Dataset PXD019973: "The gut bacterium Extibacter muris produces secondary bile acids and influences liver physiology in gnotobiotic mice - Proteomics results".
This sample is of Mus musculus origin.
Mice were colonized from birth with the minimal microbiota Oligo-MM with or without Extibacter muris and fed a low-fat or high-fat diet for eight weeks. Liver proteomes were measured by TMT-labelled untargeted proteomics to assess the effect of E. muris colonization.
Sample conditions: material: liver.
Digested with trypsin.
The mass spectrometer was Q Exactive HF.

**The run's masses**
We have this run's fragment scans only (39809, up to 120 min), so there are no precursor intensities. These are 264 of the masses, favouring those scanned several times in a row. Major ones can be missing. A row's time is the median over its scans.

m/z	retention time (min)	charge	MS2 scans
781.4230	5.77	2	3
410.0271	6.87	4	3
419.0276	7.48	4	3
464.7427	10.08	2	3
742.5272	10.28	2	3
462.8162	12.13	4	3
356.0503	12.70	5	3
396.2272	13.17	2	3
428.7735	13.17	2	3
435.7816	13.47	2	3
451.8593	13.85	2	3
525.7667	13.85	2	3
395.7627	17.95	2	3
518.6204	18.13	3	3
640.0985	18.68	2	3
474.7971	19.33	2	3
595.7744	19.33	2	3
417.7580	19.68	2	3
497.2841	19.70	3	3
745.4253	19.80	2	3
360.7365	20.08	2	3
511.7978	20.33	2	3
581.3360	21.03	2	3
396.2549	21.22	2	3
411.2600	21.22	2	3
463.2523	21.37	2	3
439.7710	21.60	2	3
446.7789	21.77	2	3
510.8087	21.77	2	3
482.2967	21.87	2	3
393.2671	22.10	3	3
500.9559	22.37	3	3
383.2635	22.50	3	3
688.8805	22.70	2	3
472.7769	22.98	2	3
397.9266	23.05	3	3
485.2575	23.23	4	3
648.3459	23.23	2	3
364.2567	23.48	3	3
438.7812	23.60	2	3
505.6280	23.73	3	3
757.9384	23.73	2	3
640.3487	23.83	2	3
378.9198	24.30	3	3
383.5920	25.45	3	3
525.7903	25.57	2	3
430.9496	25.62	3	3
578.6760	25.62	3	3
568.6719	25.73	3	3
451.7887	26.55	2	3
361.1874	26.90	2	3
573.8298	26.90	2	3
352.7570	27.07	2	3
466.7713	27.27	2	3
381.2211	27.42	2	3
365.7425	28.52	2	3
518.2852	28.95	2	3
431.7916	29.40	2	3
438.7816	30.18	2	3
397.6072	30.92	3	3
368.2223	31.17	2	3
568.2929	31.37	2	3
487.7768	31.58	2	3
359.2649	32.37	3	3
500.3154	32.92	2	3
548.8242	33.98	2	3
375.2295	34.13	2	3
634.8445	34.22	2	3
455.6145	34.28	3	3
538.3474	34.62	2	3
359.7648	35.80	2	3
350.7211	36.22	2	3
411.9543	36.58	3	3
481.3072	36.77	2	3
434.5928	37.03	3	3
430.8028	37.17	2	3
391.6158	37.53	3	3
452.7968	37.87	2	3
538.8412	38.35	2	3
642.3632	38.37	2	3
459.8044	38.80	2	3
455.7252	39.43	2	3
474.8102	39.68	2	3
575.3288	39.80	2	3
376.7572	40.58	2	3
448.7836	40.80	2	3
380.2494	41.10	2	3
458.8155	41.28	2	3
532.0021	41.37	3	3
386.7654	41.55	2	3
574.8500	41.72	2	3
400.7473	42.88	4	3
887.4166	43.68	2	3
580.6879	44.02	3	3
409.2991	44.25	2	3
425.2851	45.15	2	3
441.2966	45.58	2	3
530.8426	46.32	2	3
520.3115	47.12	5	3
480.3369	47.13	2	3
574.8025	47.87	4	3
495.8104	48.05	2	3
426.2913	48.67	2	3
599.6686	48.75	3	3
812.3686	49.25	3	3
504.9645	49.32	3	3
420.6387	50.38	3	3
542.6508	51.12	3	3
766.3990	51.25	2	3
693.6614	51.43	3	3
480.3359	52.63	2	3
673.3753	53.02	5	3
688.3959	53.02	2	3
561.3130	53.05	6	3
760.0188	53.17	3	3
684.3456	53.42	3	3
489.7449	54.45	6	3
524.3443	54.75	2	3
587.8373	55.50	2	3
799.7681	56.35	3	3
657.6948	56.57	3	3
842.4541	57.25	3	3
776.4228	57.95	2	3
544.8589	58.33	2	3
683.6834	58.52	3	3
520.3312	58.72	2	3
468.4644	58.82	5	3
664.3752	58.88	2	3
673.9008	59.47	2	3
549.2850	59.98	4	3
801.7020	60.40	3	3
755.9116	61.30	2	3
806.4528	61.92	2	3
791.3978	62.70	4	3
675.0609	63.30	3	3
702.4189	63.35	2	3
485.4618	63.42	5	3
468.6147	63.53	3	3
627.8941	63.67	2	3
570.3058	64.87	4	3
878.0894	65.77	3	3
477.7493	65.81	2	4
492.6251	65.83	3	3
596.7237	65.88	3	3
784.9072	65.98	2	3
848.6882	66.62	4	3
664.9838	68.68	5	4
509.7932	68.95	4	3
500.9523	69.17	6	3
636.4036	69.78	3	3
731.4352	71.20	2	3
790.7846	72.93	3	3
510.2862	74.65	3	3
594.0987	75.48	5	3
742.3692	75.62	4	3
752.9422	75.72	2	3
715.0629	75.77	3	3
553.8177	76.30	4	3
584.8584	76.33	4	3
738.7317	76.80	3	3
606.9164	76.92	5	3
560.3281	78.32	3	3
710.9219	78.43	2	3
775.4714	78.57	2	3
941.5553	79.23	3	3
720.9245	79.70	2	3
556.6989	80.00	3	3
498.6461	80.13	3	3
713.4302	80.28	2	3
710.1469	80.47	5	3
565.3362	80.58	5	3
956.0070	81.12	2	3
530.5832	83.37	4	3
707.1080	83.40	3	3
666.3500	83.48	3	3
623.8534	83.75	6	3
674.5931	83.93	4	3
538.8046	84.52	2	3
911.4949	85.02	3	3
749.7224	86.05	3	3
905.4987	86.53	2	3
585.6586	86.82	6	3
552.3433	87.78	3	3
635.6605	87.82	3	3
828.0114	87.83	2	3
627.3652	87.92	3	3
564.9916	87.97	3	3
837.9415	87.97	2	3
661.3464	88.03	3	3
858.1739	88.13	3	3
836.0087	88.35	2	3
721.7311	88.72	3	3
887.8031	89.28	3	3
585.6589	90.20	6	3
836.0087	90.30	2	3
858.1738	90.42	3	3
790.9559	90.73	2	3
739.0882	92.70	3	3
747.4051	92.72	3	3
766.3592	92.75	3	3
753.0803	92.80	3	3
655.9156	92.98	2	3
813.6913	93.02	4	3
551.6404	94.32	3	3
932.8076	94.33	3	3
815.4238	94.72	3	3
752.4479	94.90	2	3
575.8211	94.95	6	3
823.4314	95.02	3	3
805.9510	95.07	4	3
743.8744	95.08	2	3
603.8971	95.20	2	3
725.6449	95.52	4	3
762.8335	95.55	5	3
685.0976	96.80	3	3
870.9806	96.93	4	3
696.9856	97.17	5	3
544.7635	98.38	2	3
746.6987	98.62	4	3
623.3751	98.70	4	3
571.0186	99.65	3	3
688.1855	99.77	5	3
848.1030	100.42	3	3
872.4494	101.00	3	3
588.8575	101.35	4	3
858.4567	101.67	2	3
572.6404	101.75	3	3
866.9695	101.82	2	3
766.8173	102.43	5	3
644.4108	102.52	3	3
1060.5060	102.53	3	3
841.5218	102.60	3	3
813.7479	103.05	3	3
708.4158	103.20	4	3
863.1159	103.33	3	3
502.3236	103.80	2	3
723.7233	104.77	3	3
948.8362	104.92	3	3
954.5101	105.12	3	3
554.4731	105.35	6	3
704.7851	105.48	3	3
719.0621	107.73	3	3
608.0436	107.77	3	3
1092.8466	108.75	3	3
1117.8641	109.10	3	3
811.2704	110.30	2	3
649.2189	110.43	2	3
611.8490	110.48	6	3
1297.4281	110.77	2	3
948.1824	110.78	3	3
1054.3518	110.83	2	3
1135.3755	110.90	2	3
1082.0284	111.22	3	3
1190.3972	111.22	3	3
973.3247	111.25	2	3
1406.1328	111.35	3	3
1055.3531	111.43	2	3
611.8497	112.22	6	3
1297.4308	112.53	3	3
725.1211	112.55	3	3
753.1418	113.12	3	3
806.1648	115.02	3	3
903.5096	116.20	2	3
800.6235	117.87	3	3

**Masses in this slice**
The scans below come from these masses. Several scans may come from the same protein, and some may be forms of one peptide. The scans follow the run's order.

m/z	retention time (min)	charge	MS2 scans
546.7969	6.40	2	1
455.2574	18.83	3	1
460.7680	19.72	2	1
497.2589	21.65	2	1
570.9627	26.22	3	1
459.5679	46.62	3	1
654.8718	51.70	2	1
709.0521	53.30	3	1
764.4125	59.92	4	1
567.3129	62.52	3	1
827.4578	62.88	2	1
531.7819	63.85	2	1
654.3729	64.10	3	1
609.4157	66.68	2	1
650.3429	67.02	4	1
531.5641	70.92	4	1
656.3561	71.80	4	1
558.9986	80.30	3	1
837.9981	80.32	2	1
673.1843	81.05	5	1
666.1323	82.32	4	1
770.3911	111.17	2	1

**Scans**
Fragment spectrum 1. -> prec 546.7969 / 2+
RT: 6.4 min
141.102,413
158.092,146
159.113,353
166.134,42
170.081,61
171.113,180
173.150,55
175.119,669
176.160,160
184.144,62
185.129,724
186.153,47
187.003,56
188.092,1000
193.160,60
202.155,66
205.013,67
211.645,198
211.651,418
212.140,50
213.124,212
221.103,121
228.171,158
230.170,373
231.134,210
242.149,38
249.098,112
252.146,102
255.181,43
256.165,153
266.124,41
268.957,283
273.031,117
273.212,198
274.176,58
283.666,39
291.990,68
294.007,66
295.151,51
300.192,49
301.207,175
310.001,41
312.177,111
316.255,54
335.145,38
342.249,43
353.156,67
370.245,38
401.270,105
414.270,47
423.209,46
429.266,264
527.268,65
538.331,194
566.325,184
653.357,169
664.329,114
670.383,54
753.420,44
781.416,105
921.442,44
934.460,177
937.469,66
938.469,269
Peaks accounted for:
ion	m/z
y1+ +R	175.119
y2+ +H	312.177
y4+ +SQ	527.268
y5+ +H	664.329
b1+ +(tmt)-A	301.207
b2+ +Q	429.266
b3+ +H	566.325
b4+ +S	653.357
b5+ +Q	781.416
y1-NH3+	158.092
y2-NH3+	295.151
y3-NH3+	423.209
a1+	273.212
a2+	401.270
a3+	538.331
a5+	753.420
QHS-H2O internal	335.145
QHS internal	353.156
intact tag	230.170
Interpretation: (tmt)-AQHSQHR (99%)
Protein: Glutamate dehydrogenase 1, mitochondrial (Glud1, P26443)

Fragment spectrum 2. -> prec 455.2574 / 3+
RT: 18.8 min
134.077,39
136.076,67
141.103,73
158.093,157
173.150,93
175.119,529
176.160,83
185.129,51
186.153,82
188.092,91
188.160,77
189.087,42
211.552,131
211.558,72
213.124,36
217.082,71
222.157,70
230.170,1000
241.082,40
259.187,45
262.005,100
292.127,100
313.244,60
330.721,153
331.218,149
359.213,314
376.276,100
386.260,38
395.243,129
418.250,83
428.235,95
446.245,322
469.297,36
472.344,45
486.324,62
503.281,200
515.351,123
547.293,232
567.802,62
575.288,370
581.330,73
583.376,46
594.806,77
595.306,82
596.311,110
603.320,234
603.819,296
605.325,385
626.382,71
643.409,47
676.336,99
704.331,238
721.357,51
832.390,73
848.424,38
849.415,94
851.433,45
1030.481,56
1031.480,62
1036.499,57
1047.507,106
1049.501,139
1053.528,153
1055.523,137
Peaks accounted for:
ion	m/z
y1+ +R	175.119
y3++ +QK(tmt)	330.721
y4++ +E	395.243
y6++ +SE	503.281
b1+ +(tmt)-E	359.213
b2+ +S	446.245
b3+ +E	575.288
b4+ +E	704.331
b5+ +Q	832.390
y1-NH3+	158.093
y2-NH3+	515.351
y3-NH3+	643.409
b2-H2O+	428.235
a1+	331.218
a2+	418.250
a3+	547.293
a4+	676.336
intact tag	230.170
Interpretation: (tmt)-ESEEQK(tmt)R (99%)
Protein: Glutamate dehydrogenase 1, mitochondrial (Glud1, P26443)

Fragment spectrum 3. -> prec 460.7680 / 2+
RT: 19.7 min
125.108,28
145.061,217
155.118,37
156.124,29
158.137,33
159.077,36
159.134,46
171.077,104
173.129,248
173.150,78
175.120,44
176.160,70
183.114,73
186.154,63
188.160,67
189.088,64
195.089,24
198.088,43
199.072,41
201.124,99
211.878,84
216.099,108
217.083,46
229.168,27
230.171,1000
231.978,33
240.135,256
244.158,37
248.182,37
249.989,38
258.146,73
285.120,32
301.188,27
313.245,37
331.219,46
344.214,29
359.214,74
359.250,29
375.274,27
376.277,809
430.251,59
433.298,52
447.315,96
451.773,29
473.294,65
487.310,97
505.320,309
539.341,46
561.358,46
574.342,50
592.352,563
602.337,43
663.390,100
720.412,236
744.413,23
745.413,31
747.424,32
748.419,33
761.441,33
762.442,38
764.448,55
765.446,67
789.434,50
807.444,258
Peaks accounted for:
ion	m/z
y1+ +K(tmt)	376.277
y2+ +E	505.320
y3+ +S	592.352
y4+ +A	663.390
y5+ +G	720.412
y6+ +S	807.444
b2+ +IS	201.124
b3+ +G	258.146
y1-NH3+	359.250
y2-H2O+	487.310
y3-H2O+	574.342
y6-H2O+	789.434
b2-H2O+	183.114
b3-H2O+	240.135
a2+	173.129
SG internal	145.061
AS internal	159.077
SE-CO internal	189.088
SGA-H2O internal	198.088
SE-H2O internal	199.072
SGA internal	216.099
SE internal	217.083
intact tag	230.171
Interpretation: ISGASEK(tmt) (99%)
Protein: Glutamate dehydrogenase 1, mitochondrial (Glud1, P26443)

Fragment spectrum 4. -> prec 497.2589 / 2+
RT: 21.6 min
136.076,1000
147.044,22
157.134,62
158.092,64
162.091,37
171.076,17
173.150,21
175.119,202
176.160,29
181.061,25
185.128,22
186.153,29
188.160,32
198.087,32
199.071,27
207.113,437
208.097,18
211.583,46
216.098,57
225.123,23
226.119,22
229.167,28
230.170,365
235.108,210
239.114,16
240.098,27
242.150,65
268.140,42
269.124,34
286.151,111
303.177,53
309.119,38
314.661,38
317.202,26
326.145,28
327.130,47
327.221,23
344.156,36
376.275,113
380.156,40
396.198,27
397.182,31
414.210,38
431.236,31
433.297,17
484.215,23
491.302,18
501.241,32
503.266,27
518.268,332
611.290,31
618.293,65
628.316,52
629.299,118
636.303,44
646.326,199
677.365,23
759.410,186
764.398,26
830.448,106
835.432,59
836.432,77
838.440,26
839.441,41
Peaks accounted for: no assignments
Interpretation: no reliable match

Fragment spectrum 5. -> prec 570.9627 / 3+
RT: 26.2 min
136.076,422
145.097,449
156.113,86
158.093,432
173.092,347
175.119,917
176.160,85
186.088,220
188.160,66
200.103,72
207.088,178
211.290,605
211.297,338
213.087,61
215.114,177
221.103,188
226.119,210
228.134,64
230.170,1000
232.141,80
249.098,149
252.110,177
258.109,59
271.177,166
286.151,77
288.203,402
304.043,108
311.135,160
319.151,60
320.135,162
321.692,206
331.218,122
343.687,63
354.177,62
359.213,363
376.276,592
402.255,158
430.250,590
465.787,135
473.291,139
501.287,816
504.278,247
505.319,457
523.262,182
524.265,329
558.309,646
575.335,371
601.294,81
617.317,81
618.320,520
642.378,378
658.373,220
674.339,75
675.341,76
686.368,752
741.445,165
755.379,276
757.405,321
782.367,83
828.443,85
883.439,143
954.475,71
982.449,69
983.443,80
Peaks accounted for:
ion	m/z
y1+ +R	175.119
y2+ +L	288.203
y4+ +SE	504.278
y5+ +N	618.320
y6+ +H	755.379
y7+ +Q	883.439
y8+ +A	954.475
b1+ +(tmt)-E	359.213
b2+ +A	430.250
b3+ +A	501.287
b4+ +G	558.309
b5+ +Q	686.368
b6+ +A	757.405
b7+ +A	828.443
y1-NH3+	158.093
y2-NH3+	271.177
y5-NH3+	601.294
a1+	331.218
a2+	402.255
a3+	473.291
a5+	658.373
GQ internal	186.088
QA internal	200.103
HN internal	252.110
intact tag	230.170
Interpretation: (tmt)-EAAGQAAQHNSELR (99%)
Protein: GRIP and coiled-coil domain-containing protein 2 (Gcc2, Q8CHG3)

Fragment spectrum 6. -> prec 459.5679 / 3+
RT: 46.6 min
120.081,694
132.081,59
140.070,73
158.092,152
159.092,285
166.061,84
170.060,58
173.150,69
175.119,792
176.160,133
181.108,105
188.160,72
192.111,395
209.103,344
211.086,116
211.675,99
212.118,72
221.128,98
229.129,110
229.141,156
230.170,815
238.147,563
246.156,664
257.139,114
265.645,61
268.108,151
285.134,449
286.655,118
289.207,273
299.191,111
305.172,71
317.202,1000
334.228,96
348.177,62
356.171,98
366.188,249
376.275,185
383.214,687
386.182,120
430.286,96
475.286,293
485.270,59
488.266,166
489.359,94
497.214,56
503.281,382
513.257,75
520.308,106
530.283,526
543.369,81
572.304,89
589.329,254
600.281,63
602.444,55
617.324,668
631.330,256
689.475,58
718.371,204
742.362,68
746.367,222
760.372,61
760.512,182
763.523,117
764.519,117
Peaks accounted for:
ion	m/z
y1+ +R	175.119
y2+ +A	246.156
y3+ +H	383.214
y3++	192.111
y4+ +F	530.283
y4++	265.645
y5+ +T	631.330
y6+ +E	760.372
b1+ +(tmt)-S	317.202
b2+ +W	503.281
b3+ +N	617.324
b4+ +E	746.367
y1-NH3+	158.092
y2-NH3+	229.129
y3-NH3+	366.188
y4-NH3+	513.257
y6-H2O+	742.362
b2-H2O+	485.270
a1+	289.207
a2+	475.286
a3+	589.329
a4+	718.371
HA-CO internal	181.108
HA internal	209.103
FH-CO internal	257.139
FH internal	285.134
FHA internal	356.171
TFH internal	386.182
F immonium	120.081
W immonium	159.092
intact tag	230.170
Interpretation: (tmt)-SWNETFHAR (99%)
Protein: ATP synthase peripheral stalk subunit d, mitochondrial (Atp5pd, Q9DCX2)

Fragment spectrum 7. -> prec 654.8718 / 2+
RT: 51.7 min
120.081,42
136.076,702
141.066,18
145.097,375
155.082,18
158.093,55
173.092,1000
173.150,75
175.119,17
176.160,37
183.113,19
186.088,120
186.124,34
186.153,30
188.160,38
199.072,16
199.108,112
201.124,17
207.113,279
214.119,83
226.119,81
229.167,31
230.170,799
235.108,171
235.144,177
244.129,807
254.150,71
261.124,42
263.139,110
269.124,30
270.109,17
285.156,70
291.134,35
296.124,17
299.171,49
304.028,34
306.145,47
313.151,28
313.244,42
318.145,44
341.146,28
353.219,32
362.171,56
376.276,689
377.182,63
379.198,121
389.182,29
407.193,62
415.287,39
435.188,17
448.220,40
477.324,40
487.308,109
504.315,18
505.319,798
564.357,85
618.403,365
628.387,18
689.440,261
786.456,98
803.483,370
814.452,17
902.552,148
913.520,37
Peaks accounted for:
ion	m/z
y1+ +K(tmt)	376.276
y2+ +E	505.319
y3+ +I	618.403
y4+ +A	689.440
y5+ +N	803.483
y6+ +V	902.552
b2+ +TA	173.092
b3+ +A	244.129
b4+ +Y	407.193
y2-H2O+	487.308
y5-NH3+	786.456
b2-H2O+	155.082
b3-H2O+	226.119
b4-H2O+	389.182
a2+	145.097
a4+	379.198
NA-CO internal	158.093
NA internal	186.088
VN-CO internal	186.124
AY-CO internal	207.113
VN internal	214.119
AY internal	235.108
YV-CO internal	235.144
YV internal	263.139
VNA internal	285.156
NAI internal	299.171
AAY internal	306.145
YVN internal	377.182
AYVN internal	448.220
Y immonium	136.076
intact tag	230.170
Interpretation: TAAYVNAIEK(tmt) (99%)
Protein: Glutamate dehydrogenase 1, mitochondrial (Glud1, P26443)

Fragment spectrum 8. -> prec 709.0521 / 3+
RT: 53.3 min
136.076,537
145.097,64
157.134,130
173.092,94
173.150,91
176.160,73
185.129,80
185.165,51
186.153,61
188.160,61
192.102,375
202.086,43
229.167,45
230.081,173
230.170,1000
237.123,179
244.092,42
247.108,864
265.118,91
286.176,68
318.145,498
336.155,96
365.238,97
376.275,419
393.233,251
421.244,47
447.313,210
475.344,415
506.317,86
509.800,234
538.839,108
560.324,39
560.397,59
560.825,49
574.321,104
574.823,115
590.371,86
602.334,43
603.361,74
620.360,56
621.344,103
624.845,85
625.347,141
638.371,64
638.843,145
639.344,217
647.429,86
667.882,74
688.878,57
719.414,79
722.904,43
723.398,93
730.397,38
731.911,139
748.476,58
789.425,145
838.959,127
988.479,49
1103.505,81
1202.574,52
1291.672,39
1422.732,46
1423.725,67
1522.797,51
Peaks accounted for:
ion	m/z
y1+ +K(tmt)	376.275
y2+ +V	475.344
y3+ +D	590.371
y4+ +E	719.414
y5++ +K(tmt)	538.839
y6++ +E	603.361
y7++ +E	667.882
y8++ +Q	731.911
y9++ +D	789.425
y10++ +V	838.959
b2+ +YT	265.118
b3+ +A	336.155
y8-H2O++	722.904
y8-NH3++	723.398
b2-H2O+	247.108
b3-H2O+	318.145
a2+	237.123
TA-CO internal	145.097
AL-CO internal	157.134
TA internal	173.092
AL internal	185.129
DQ internal	244.092
TAL internal	286.176
K(tmt)ED internal	602.334
Y immonium	136.076
intact tag	230.170
Interpretation: YTALVDQEEK(tmt)EDVK(tmt) (99%)
Protein: ATP synthase peripheral stalk subunit d, mitochondrial (Atp5pd, Q9DCX2)

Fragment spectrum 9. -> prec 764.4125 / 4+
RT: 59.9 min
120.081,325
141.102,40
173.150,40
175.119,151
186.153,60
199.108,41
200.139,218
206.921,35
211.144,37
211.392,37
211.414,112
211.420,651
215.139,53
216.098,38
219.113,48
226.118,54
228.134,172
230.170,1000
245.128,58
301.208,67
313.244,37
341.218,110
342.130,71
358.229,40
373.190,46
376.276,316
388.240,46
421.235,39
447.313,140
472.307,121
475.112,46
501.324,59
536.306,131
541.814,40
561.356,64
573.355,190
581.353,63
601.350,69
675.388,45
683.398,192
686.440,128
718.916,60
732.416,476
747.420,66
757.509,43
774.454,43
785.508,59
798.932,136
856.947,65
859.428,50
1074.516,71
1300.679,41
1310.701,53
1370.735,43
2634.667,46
Peaks accounted for:
ion	m/z
y1+ +K(tmt)	376.276
y2+ +A	447.313
y3+ +N	561.356
y5+ +GE	747.420
y7++ +GK(tmt)	581.353
y9++ +GF	683.398
y10++ +A	718.916
y11++ +C(cam)	798.932
b2+ +IT	215.139
b4+ +NK(tmt)	686.440
b5+ +V	785.508
a5+	757.509
PED internal	342.130
GK(tmt)G internal	472.307
TNK(tmt) internal	573.355
GK(tmt)GE internal	601.350
F immonium	120.081
intact tag	230.170
Interpretation: ITNK(tmt)VFANPEDC(cam)AGFGK(tmt)GENAK(tmt) (99%)
Protein: Microsomal glutathione S-transferase 1 (Mgst1, Q91VS7)

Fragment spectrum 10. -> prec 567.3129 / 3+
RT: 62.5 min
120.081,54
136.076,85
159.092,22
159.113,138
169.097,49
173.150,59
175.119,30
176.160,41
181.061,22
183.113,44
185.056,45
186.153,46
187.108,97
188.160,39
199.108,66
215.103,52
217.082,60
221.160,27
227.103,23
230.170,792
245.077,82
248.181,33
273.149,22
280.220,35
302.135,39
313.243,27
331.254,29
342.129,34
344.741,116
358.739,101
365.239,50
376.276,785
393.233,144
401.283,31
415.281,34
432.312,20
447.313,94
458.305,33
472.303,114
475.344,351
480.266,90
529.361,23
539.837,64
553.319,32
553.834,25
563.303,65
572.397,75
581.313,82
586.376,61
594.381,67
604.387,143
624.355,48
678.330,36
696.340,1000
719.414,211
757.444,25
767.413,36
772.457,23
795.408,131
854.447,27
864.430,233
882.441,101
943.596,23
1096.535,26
Peaks accounted for:
ion	m/z
y1+ +K(tmt)	376.276
y2+ +V	475.344
y3+ +E	604.387
y4+ +D	719.414
b1+ +(tmt)-Y	393.233
b2+ +S	480.266
b3+ +T	581.313
b4+ +D	696.340
b5+ +V	795.408
b6+ +S	882.441
b8+ +VD	1096.535
y3-H2O+	586.376
b3-H2O+	563.303
b4-H2O+	678.330
b6-H2O+	864.430
a1+	365.239
a3+	553.319
a5+	767.413
a6+	854.447
VS-CO internal	159.113
VS-H2O internal	169.097
VS internal	187.108
DV internal	215.103
TD internal	217.082
DE internal	245.077
DVS internal	302.135
Y immonium	136.076
intact tag	230.170
Interpretation: (tmt)-YSTDVSVDEVK(tmt) (99%)
Protein: Glutamate dehydrogenase 1, mitochondrial (Glud1, P26443)

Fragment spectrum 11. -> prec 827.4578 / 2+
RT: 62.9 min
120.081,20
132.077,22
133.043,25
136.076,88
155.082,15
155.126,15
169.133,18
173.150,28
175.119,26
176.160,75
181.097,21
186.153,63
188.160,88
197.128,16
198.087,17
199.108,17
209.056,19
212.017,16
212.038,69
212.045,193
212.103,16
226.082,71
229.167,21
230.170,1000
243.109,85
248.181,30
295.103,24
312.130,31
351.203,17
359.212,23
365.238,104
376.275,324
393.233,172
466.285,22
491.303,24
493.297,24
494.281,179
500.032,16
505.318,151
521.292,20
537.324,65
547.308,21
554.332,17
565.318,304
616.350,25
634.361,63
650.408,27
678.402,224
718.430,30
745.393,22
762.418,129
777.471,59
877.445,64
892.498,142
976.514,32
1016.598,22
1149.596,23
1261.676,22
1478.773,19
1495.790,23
Peaks accounted for:
ion	m/z
y1+ +K(tmt)	376.275
y2+ +E	505.318
y3+ +E	634.361
y4+ +Q	762.418
y5+ +D	877.445
y6+ +V	976.514
y9+ +TAL	1261.676
b1+ +(tmt)-Y	393.233
b2+ +T	494.281
b3+ +A	565.318
b4+ +L	678.402
b5+ +V	777.471
b6+ +D	892.498
b8+ +QE	1149.596
y3-H2O+	616.350
y4-NH3+	745.393
b3-H2O+	547.308
a1+	365.238
a2+	466.285
a3+	537.324
a4+	650.408
Y immonium	136.076
intact tag	230.170
Interpretation: (tmt)-YTALVDQEEK(tmt) (99%)
Protein: ATP synthase peripheral stalk subunit d, mitochondrial (Atp5pd, Q9DCX2)

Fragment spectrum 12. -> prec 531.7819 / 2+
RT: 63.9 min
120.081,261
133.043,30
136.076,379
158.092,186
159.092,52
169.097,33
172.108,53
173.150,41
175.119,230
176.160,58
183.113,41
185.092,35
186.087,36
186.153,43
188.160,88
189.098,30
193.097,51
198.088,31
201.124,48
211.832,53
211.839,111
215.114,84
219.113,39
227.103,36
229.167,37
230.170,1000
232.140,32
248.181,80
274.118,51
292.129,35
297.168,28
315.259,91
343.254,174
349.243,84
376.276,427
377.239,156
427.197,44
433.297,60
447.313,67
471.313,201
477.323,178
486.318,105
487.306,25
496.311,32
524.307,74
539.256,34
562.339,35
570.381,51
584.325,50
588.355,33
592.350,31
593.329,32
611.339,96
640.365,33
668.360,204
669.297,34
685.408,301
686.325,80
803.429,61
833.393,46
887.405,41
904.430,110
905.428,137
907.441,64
Peaks accounted for:
ion	m/z
y1+ +R	175.119
y2+ +G	232.140
y5+ +SGY	539.256
y6+ +F	686.325
b1+ +(tmt)-F	377.239
b2+ +F	524.307
b3+ +S	611.339
b4+ +G	668.360
y1-NH3+	158.092
y2-NH3+	215.114
y6-NH3+	669.297
b3-H2O+	593.329
a1+	349.243
a2+	496.311
a4+	640.365
FSG-H2O internal	274.118
FSG internal	292.129
F immonium	120.081
Y immonium	136.076
intact tag	230.170
Interpretation: (tmt)-FFSGYGR (99%)
Protein: Serine/arginine-rich splicing factor 6 (Srsf6, Q3TWW8)

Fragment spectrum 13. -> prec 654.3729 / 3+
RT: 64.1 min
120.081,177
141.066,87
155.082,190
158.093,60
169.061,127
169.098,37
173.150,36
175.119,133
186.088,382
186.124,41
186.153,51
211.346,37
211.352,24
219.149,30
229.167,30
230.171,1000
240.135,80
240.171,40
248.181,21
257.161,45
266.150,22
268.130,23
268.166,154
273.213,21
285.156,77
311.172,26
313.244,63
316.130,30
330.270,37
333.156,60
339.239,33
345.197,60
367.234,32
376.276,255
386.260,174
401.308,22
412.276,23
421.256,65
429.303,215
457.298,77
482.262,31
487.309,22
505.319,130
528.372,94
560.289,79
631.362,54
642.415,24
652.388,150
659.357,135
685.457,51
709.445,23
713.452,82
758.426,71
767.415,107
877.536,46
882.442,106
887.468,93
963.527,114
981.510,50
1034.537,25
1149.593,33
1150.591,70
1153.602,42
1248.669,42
Peaks accounted for:
ion	m/z
y1+ +K(tmt)	376.276
y2+ +E	505.319
y3+ +F	652.388
y4+ +D	767.415
y5+ +D	882.442
y6+ +V	981.510
y9+ +PGL	1248.669
b2+ +AN	186.088
b3+ +V	285.156
b5+ +AK(tmt)	713.452
y2-H2O+	487.309
b2-NH3+	169.061
b3-NH3+	268.130
a2+	158.093
a3+	257.161
a5+	685.457
PGL internal	268.166
PGLV internal	367.234
PGLVD internal	482.262
VAK(tmt) internal	528.372
NVAK(tmt) internal	642.415
F immonium	120.081
intact tag	230.171
Interpretation: ANVAK(tmt)PGLVDDFEK(tmt) (99%)
Protein: ATP synthase peripheral stalk subunit d, mitochondrial (Atp5pd, Q9DCX2)

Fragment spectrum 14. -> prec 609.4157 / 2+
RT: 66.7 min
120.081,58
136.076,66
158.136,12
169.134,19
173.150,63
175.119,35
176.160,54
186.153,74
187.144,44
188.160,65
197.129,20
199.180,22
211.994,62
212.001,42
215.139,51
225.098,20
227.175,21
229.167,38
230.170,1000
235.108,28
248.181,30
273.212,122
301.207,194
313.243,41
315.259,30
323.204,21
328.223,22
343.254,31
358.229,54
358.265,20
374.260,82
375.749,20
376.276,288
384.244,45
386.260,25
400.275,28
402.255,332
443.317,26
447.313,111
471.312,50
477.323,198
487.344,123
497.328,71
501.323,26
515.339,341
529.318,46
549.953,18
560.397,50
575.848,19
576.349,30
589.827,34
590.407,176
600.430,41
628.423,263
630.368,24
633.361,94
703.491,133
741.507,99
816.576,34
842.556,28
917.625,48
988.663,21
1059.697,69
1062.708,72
Peaks accounted for:
ion	m/z
y1+ +K(tmt)	376.276
y2+ +T	477.323
y3+ +L	590.407
y4+ +I	703.491
y5+ +I	816.576
y6+ +T	917.625
b1+ +(tmt)-A	301.207
b2+ +T	402.255
b3+ +I	515.339
b4+ +I	628.423
b5+ +L	741.507
b6+ +T	842.556
y1-H2O+	358.265
y5-NH3++	400.275
b2-H2O+	384.244
b3-H2O+	497.328
a1+	273.212
a2+	374.260
a3+	487.344
a4+	600.430
TI-CO internal	187.144
TI-H2O internal	197.129
II-CO internal	199.180
TI internal	215.139
II internal	227.175
TII internal	328.223
intact tag	230.170
Interpretation: (tmt)-ATIILTK(tmt) (99%)
Protein: Microsomal glutathione S-transferase 1 (Mgst1, Q91VS7)

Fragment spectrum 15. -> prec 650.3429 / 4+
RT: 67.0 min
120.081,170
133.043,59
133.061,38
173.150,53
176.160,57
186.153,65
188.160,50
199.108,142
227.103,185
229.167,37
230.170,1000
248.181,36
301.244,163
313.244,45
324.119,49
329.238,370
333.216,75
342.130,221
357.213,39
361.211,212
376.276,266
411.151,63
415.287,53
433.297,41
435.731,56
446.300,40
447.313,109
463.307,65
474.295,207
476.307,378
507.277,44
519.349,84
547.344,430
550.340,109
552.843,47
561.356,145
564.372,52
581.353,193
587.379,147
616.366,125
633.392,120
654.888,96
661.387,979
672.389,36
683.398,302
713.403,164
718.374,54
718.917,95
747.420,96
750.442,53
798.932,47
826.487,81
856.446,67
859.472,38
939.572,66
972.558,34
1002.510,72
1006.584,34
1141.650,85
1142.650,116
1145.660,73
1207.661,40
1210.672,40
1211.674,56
Against scan 9, this peptide measures about 456.28 Da lighter. Recurring here: scan 9's y1+, y2+, y3+, y5+, y7++, y9++, y10++ and y11++. Moved by the same mass: that scan's b5+ to 329.238 (b1+ here).
Peaks accounted for:
ion	m/z
y1+ +K(tmt)	376.276
y2+ +A	447.313
y3+ +N	561.356
y5+ +GE	747.420
y6++ +K(tmt)	552.843
y7++ +G	581.353
y8++ +F	654.888
y9++ +G	683.398
y10++ +A	718.917
y11++ +C(cam)	798.932
y12++ +D	856.446
b1+ +(tmt)-V	329.238
b2+ +F	476.307
b3+ +A	547.344
b4+ +N	661.387
b7+ +PED	1002.510
y4-H2O+	672.389
a1+	301.244
a3+	519.349
a4+	633.392
PE-CO internal	199.108
PE internal	227.103
PED-H2O internal	324.119
PED internal	342.130
GK(tmt) internal	415.287
F immonium	120.081
C(cam) immonium	133.043
intact tag	230.170
Interpretation: (tmt)-VFANPEDC(cam)AGFGK(tmt)GENAK(tmt) (99%)
Protein: Microsomal glutathione S-transferase 1 (Mgst1, Q91VS7)
Looks chimeric with: (tmt)-MLIYSSK(tmt), 2+, precursor 650.39. Ions: y2+ 463.307, b2+ 474.295, y3+ 550.340, b3+ 587.379, y4+ 713.403, b4+ 750.442, y5+ 826.487, y6+ 939.572

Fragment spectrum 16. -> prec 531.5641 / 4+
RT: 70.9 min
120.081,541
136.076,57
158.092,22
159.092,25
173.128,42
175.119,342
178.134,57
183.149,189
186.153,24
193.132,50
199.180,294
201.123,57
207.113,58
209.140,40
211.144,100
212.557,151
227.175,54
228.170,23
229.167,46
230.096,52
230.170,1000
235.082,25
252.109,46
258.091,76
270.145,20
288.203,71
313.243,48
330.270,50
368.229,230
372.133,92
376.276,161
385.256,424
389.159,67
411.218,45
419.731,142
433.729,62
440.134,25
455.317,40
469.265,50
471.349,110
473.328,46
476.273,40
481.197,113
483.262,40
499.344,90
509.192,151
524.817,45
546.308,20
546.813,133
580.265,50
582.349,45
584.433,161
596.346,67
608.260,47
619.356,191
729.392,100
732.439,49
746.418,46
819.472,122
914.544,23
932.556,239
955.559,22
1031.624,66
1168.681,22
Peaks accounted for:
ion	m/z
y1+ +R	175.119
y2+ +I	288.203
y3+ +P	385.256
y3++	193.132
y5+ +SF	619.356
y6+ +L	732.439
y7+ +S	819.472
y8+ +L	932.556
y9+ +V	1031.624
y10+ +H	1168.681
b2+ +II	227.175
b3+ +K(tmt)	584.433
b6+ +PC(cam)N	955.559
b7++ +H	546.813
b8++ +V	596.346
y1-NH3+	158.092
y3-NH3+	368.229
y8-H2O+	914.544
a2+	199.180
LS-CO internal	173.128
PI-CO internal	183.149
LS internal	201.123
PI internal	211.144
PC(cam)-CO internal	230.096
NH internal	252.109
PC(cam) internal	258.091
PC(cam)N internal	372.133
K(tmt)P internal	455.317
IK(tmt) internal	471.349
PC(cam)NH internal	509.192
PC(cam)NHV internal	608.260
K(tmt)PC(cam)N internal	729.392
F immonium	120.081
intact tag	230.170
Interpretation: IIK(tmt)PC(cam)NHVLSLSFPIR (99%)
Protein: Glutamate dehydrogenase 1, mitochondrial (Glud1, P26443)

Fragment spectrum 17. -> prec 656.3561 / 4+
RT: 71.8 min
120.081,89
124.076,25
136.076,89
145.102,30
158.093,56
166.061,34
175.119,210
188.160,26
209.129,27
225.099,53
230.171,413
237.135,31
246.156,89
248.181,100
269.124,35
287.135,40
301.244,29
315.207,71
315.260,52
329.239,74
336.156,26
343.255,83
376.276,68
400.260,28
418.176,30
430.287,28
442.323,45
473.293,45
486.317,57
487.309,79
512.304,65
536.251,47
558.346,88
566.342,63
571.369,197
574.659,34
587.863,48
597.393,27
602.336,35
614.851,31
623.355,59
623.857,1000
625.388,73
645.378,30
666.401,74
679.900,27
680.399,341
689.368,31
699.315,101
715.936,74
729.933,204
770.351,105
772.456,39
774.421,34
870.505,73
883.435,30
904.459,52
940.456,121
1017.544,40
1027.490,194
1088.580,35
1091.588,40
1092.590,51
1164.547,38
Peaks accounted for:
ion	m/z
y1+ +R	175.119
y4+ +TME	536.251
y5+ +Y	699.315
y6+ +A	770.351
y7+ +L	883.435
y8+ +G	940.456
y9+ +S	1027.490
y10+ +H	1164.547
b1+ +(tmt)-I	343.255
b2+ +S	430.287
b3+ +G	487.309
b4+ +A	558.346
b5+ +S	645.378
b6+ +E	774.421
b7++ +K(tmt)	566.342
b8++ +D	623.857
b9++ +I	680.399
b10++ +V	729.933
y1-NH3+	158.093
y2-NH3+	287.135
y3-NH3+	418.176
b8-H2O++	614.851
a1+	315.260
HS internal	225.099
VH internal	237.135
AYT internal	336.156
K(tmt)D internal	473.293
EK(tmt)D internal	602.336
SEK(tmt)D internal	689.368
Y immonium	136.076
intact tag	230.171
Interpretation: (tmt)-ISGASEK(tmt)DIVHSGLAYTMER (99%)
Protein: Glutamate dehydrogenase 1, mitochondrial (Glud1, P26443)

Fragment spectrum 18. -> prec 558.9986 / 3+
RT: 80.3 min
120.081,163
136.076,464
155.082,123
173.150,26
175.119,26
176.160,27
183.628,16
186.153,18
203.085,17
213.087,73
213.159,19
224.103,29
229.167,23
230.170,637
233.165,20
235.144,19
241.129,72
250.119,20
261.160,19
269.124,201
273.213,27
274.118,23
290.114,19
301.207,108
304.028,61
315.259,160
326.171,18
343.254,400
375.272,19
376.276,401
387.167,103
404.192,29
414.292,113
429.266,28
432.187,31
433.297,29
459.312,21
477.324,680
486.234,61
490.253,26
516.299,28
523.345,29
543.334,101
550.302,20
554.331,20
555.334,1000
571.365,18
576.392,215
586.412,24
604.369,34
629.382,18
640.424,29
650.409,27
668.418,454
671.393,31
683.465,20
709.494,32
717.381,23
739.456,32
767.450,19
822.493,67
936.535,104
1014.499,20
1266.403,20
Peaks accounted for:
ion	m/z
y1+ +K(tmt)	376.276
y2+ +T	477.324
y3+ +V	576.392
y4+ +Y	739.456
b1+ +(tmt)-L	343.254
b3+ +PD	555.334
b4+ +L	668.418
b6+ +PG	822.493
b7+ +N	936.535
y2-H2O+	459.312
b4-H2O+	650.409
a1+	315.259
a4+	640.424
PG internal	155.082
PD internal	213.087
PGN internal	269.124
PDL internal	326.171
PGNY internal	432.187
Y immonium	136.076
intact tag	230.170
Interpretation: (tmt)-LPDLPGNYVTK(tmt) (99%)
Protein: Pregnancy zone protein (Pzp, Q61838)

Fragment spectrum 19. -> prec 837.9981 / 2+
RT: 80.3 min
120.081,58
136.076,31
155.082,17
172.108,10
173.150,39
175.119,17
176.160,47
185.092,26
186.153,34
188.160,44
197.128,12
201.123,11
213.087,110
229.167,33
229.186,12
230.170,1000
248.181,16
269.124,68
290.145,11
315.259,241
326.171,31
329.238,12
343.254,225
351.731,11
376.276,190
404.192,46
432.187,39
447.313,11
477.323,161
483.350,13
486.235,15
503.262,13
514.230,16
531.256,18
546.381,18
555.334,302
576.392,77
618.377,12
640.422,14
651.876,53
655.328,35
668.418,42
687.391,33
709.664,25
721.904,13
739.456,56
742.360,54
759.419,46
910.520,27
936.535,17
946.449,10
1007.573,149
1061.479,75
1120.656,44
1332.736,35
The same neutral mass as scan 18, in a different charge state and at about the same time. Shared peaks include that scan's b1+, b3+, b4+, b7+, y1+, y2+, y3+ and y4+.
Peaks accounted for:
ion	m/z
y1+ +K(tmt)	376.276
y2+ +T	477.323
y3+ +V	576.392
y4+ +Y	739.456
y6+ +GN	910.520
y7+ +P	1007.573
y8+ +L	1120.656
y10+ +PD	1332.736
b1+ +(tmt)-L	343.254
b3+ +PD	555.334
b4+ +L	668.418
b7+ +PGN	936.535
a1+	315.259
a4+	640.422
PG internal	155.082
PD-CO internal	185.092
VT internal	201.123
PD internal	213.087
PGN internal	269.124
PDL internal	326.171
PGNY internal	432.187
PGNYV internal	531.256
Y immonium	136.076
intact tag	230.170
Interpretation: (tmt)-LPDLPGNYVTK(tmt) (99%)
Protein: Pregnancy zone protein (Pzp, Q61838)

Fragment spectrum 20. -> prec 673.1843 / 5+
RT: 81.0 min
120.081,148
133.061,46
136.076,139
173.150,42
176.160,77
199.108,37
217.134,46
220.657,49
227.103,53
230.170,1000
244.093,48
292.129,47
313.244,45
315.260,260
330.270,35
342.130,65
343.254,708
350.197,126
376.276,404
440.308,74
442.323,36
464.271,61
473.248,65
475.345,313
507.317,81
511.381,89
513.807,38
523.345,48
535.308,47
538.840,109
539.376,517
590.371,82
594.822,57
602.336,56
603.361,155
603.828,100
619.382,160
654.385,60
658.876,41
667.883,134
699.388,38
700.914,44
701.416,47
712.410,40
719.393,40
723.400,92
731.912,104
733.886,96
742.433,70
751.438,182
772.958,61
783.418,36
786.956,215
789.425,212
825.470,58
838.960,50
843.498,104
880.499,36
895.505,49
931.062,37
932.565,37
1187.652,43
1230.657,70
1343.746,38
Relative to scan 8, this peptide measures about 1236.75 Da heavier. Shared peaks include that scan's y2+, y3+, y5++, y6++, y7++, y8++, y9++ and y10++.
Peaks accounted for:
ion	m/z
y1+ +K(tmt)	376.276
y2+ +V	475.345
y3+ +D	590.371
y5++ +K(tmt)E	538.840
y6++ +E	603.361
y7++ +E	667.883
y8++ +Q	731.912
y9++ +D	789.425
y10++ +V	838.960
y11++ +L	895.505
b1+ +(tmt)-I	343.254
b2+ +P	440.308
b3+ +V	539.376
b6+ +PED	880.499
b7++ +K(tmt)	619.382
b8++ +Y	700.914
b9++ +T	751.438
b10++ +A	786.956
b11++ +L	843.498
y7-H2O++	658.876
y8-NH3++	723.400
b9-H2O++	742.433
a1+	315.260
a3+	511.381
PE-CO internal	199.108
PE internal	227.103
DQ internal	244.093
PED internal	342.130
EDK(tmt) internal	602.336
PEDK(tmt) internal	699.388
Y immonium	136.076
intact tag	230.170
b8++ 13C	701.416
Interpretation: (tmt)-IPVPEDK(tmt)YTALVDQEEK(tmt)EDVK(tmt) (99%)
Protein: ATP synthase peripheral stalk subunit d, mitochondrial (Atp5pd, Q9DCX2)

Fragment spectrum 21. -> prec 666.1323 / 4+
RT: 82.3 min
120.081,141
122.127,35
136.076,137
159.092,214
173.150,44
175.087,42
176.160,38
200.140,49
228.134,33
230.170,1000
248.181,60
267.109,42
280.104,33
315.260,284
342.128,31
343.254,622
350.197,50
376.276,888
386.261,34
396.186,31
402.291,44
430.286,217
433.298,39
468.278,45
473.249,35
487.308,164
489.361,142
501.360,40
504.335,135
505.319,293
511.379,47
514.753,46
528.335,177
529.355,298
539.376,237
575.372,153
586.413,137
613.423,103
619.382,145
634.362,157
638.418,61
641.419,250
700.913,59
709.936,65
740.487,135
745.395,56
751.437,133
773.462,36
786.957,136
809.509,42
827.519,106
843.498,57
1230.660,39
Compared with scan 20, the neutral mass is about 700.39 Da lighter. Recurring here: that scan's b1+, b3+, b7++, b8++, b9++, b10++, b11++ and y1+.
Peaks accounted for:
ion	m/z
y1+ +K(tmt)	376.276
y2+ +E	505.319
y3+ +E	634.362
b1+ +(tmt)-I	343.254
b3+ +PV	539.376
b7++	619.382
b8++ +Y	700.913
b9++ +T	751.437
b10++ +A	786.957
b11++ +L	843.498
y2-H2O+	487.308
y4-NH3+	745.395
a1+	315.260
a3+	511.379
PED internal	342.128
Y immonium	136.076
intact tag	230.170
Interpretation: (tmt)-IPVPEDK(tmt)YTALVDQEEK(tmt) (99%)
Protein: ATP synthase peripheral stalk subunit d, mitochondrial (Atp5pd, Q9DCX2)

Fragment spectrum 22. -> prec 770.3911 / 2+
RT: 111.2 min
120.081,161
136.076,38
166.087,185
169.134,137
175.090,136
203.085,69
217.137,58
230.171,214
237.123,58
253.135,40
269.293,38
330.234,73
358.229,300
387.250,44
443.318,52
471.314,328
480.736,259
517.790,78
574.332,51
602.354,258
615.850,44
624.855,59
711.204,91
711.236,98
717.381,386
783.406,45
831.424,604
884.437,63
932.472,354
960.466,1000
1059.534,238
Peaks accounted for:
ion	m/z
y1+ +F	166.087
y2+ +A	237.123
b1+ +(tmt)-Q	358.229
b2+ +L	471.314
b3+ +M	602.354
b4+ +D	717.381
b5+ +N	831.424
b6+ +E	960.466
b7+ +V	1059.534
a1+	330.234
a2+	443.318
a6+	932.472
MA-CO internal	175.090
MA internal	203.085
F immonium	120.081
intact tag	230.171
Interpretation: (tmt)-QLMDNEVLMAF (99%)
Protein: Microsomal glutathione S-transferase 1 (Mgst1, Q91VS7)

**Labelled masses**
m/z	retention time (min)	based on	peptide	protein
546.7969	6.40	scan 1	(tmt)-AQHSQHR	Glud1
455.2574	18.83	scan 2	(tmt)-ESEEQK(tmt)R	Glud1
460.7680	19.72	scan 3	ISGASEK(tmt)	Glud1
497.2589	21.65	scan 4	unassigned	-
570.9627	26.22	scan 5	(tmt)-EAAGQAAQHNSELR	Gcc2
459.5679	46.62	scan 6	(tmt)-SWNETFHAR	Atp5pd
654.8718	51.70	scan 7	TAAYVNAIEK(tmt)	Glud1
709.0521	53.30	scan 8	YTALVDQEEK(tmt)EDVK(tmt)	Atp5pd
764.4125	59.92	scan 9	ITNK(tmt)VFANPEDC(cam)AGFGK(tmt)GENAK(tmt)	Mgst1
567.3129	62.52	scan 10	(tmt)-YSTDVSVDEVK(tmt)	Glud1
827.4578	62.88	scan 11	(tmt)-YTALVDQEEK(tmt)	Atp5pd
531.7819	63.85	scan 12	(tmt)-FFSGYGR	Srsf6
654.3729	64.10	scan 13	ANVAK(tmt)PGLVDDFEK(tmt)	Atp5pd
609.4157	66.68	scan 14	(tmt)-ATIILTK(tmt)	Mgst1
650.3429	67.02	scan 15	(tmt)-VFANPEDC(cam)AGFGK(tmt)GENAK(tmt)	Mgst1
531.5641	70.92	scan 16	IIK(tmt)PC(cam)NHVLSLSFPIR	Glud1
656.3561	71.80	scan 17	(tmt)-ISGASEK(tmt)DIVHSGLAYTMER	Glud1
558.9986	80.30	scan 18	(tmt)-LPDLPGNYVTK(tmt)	Pzp
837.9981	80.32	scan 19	(tmt)-LPDLPGNYVTK(tmt)	Pzp
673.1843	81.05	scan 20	(tmt)-IPVPEDK(tmt)YTALVDQEEK(tmt)EDVK(tmt)	Atp5pd
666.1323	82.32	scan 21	(tmt)-IPVPEDK(tmt)YTALVDQEEK(tmt)	Atp5pd
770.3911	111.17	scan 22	(tmt)-QLMDNEVLMAF	Mgst1

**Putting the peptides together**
- Scans 1, 2, 3, 7, 10, 16 and 17: 7 peptides of Glutamate dehydrogenase 1, mitochondrial (Glud1, P26443). These scans cover residues 93-99, 108-123, 137-143, 152-162, 497-516 and 536-545 of its 558 residues.
- Scans 6, 8, 11, 13, 20 and 21: 6 peptides of ATP synthase peripheral stalk subunit d, mitochondrial (Atp5pd, Q9DCX2). These scans cover residues 33-41, 59-72 and 79-99 of its 161 residues.
- Scans 9, 14, 15 and 22: 4 peptides of Microsomal glutathione S-transferase 1 (Mgst1, Q91VS7). These scans cover residues 6-16, 20-26 and 39-60 of its 155 residues.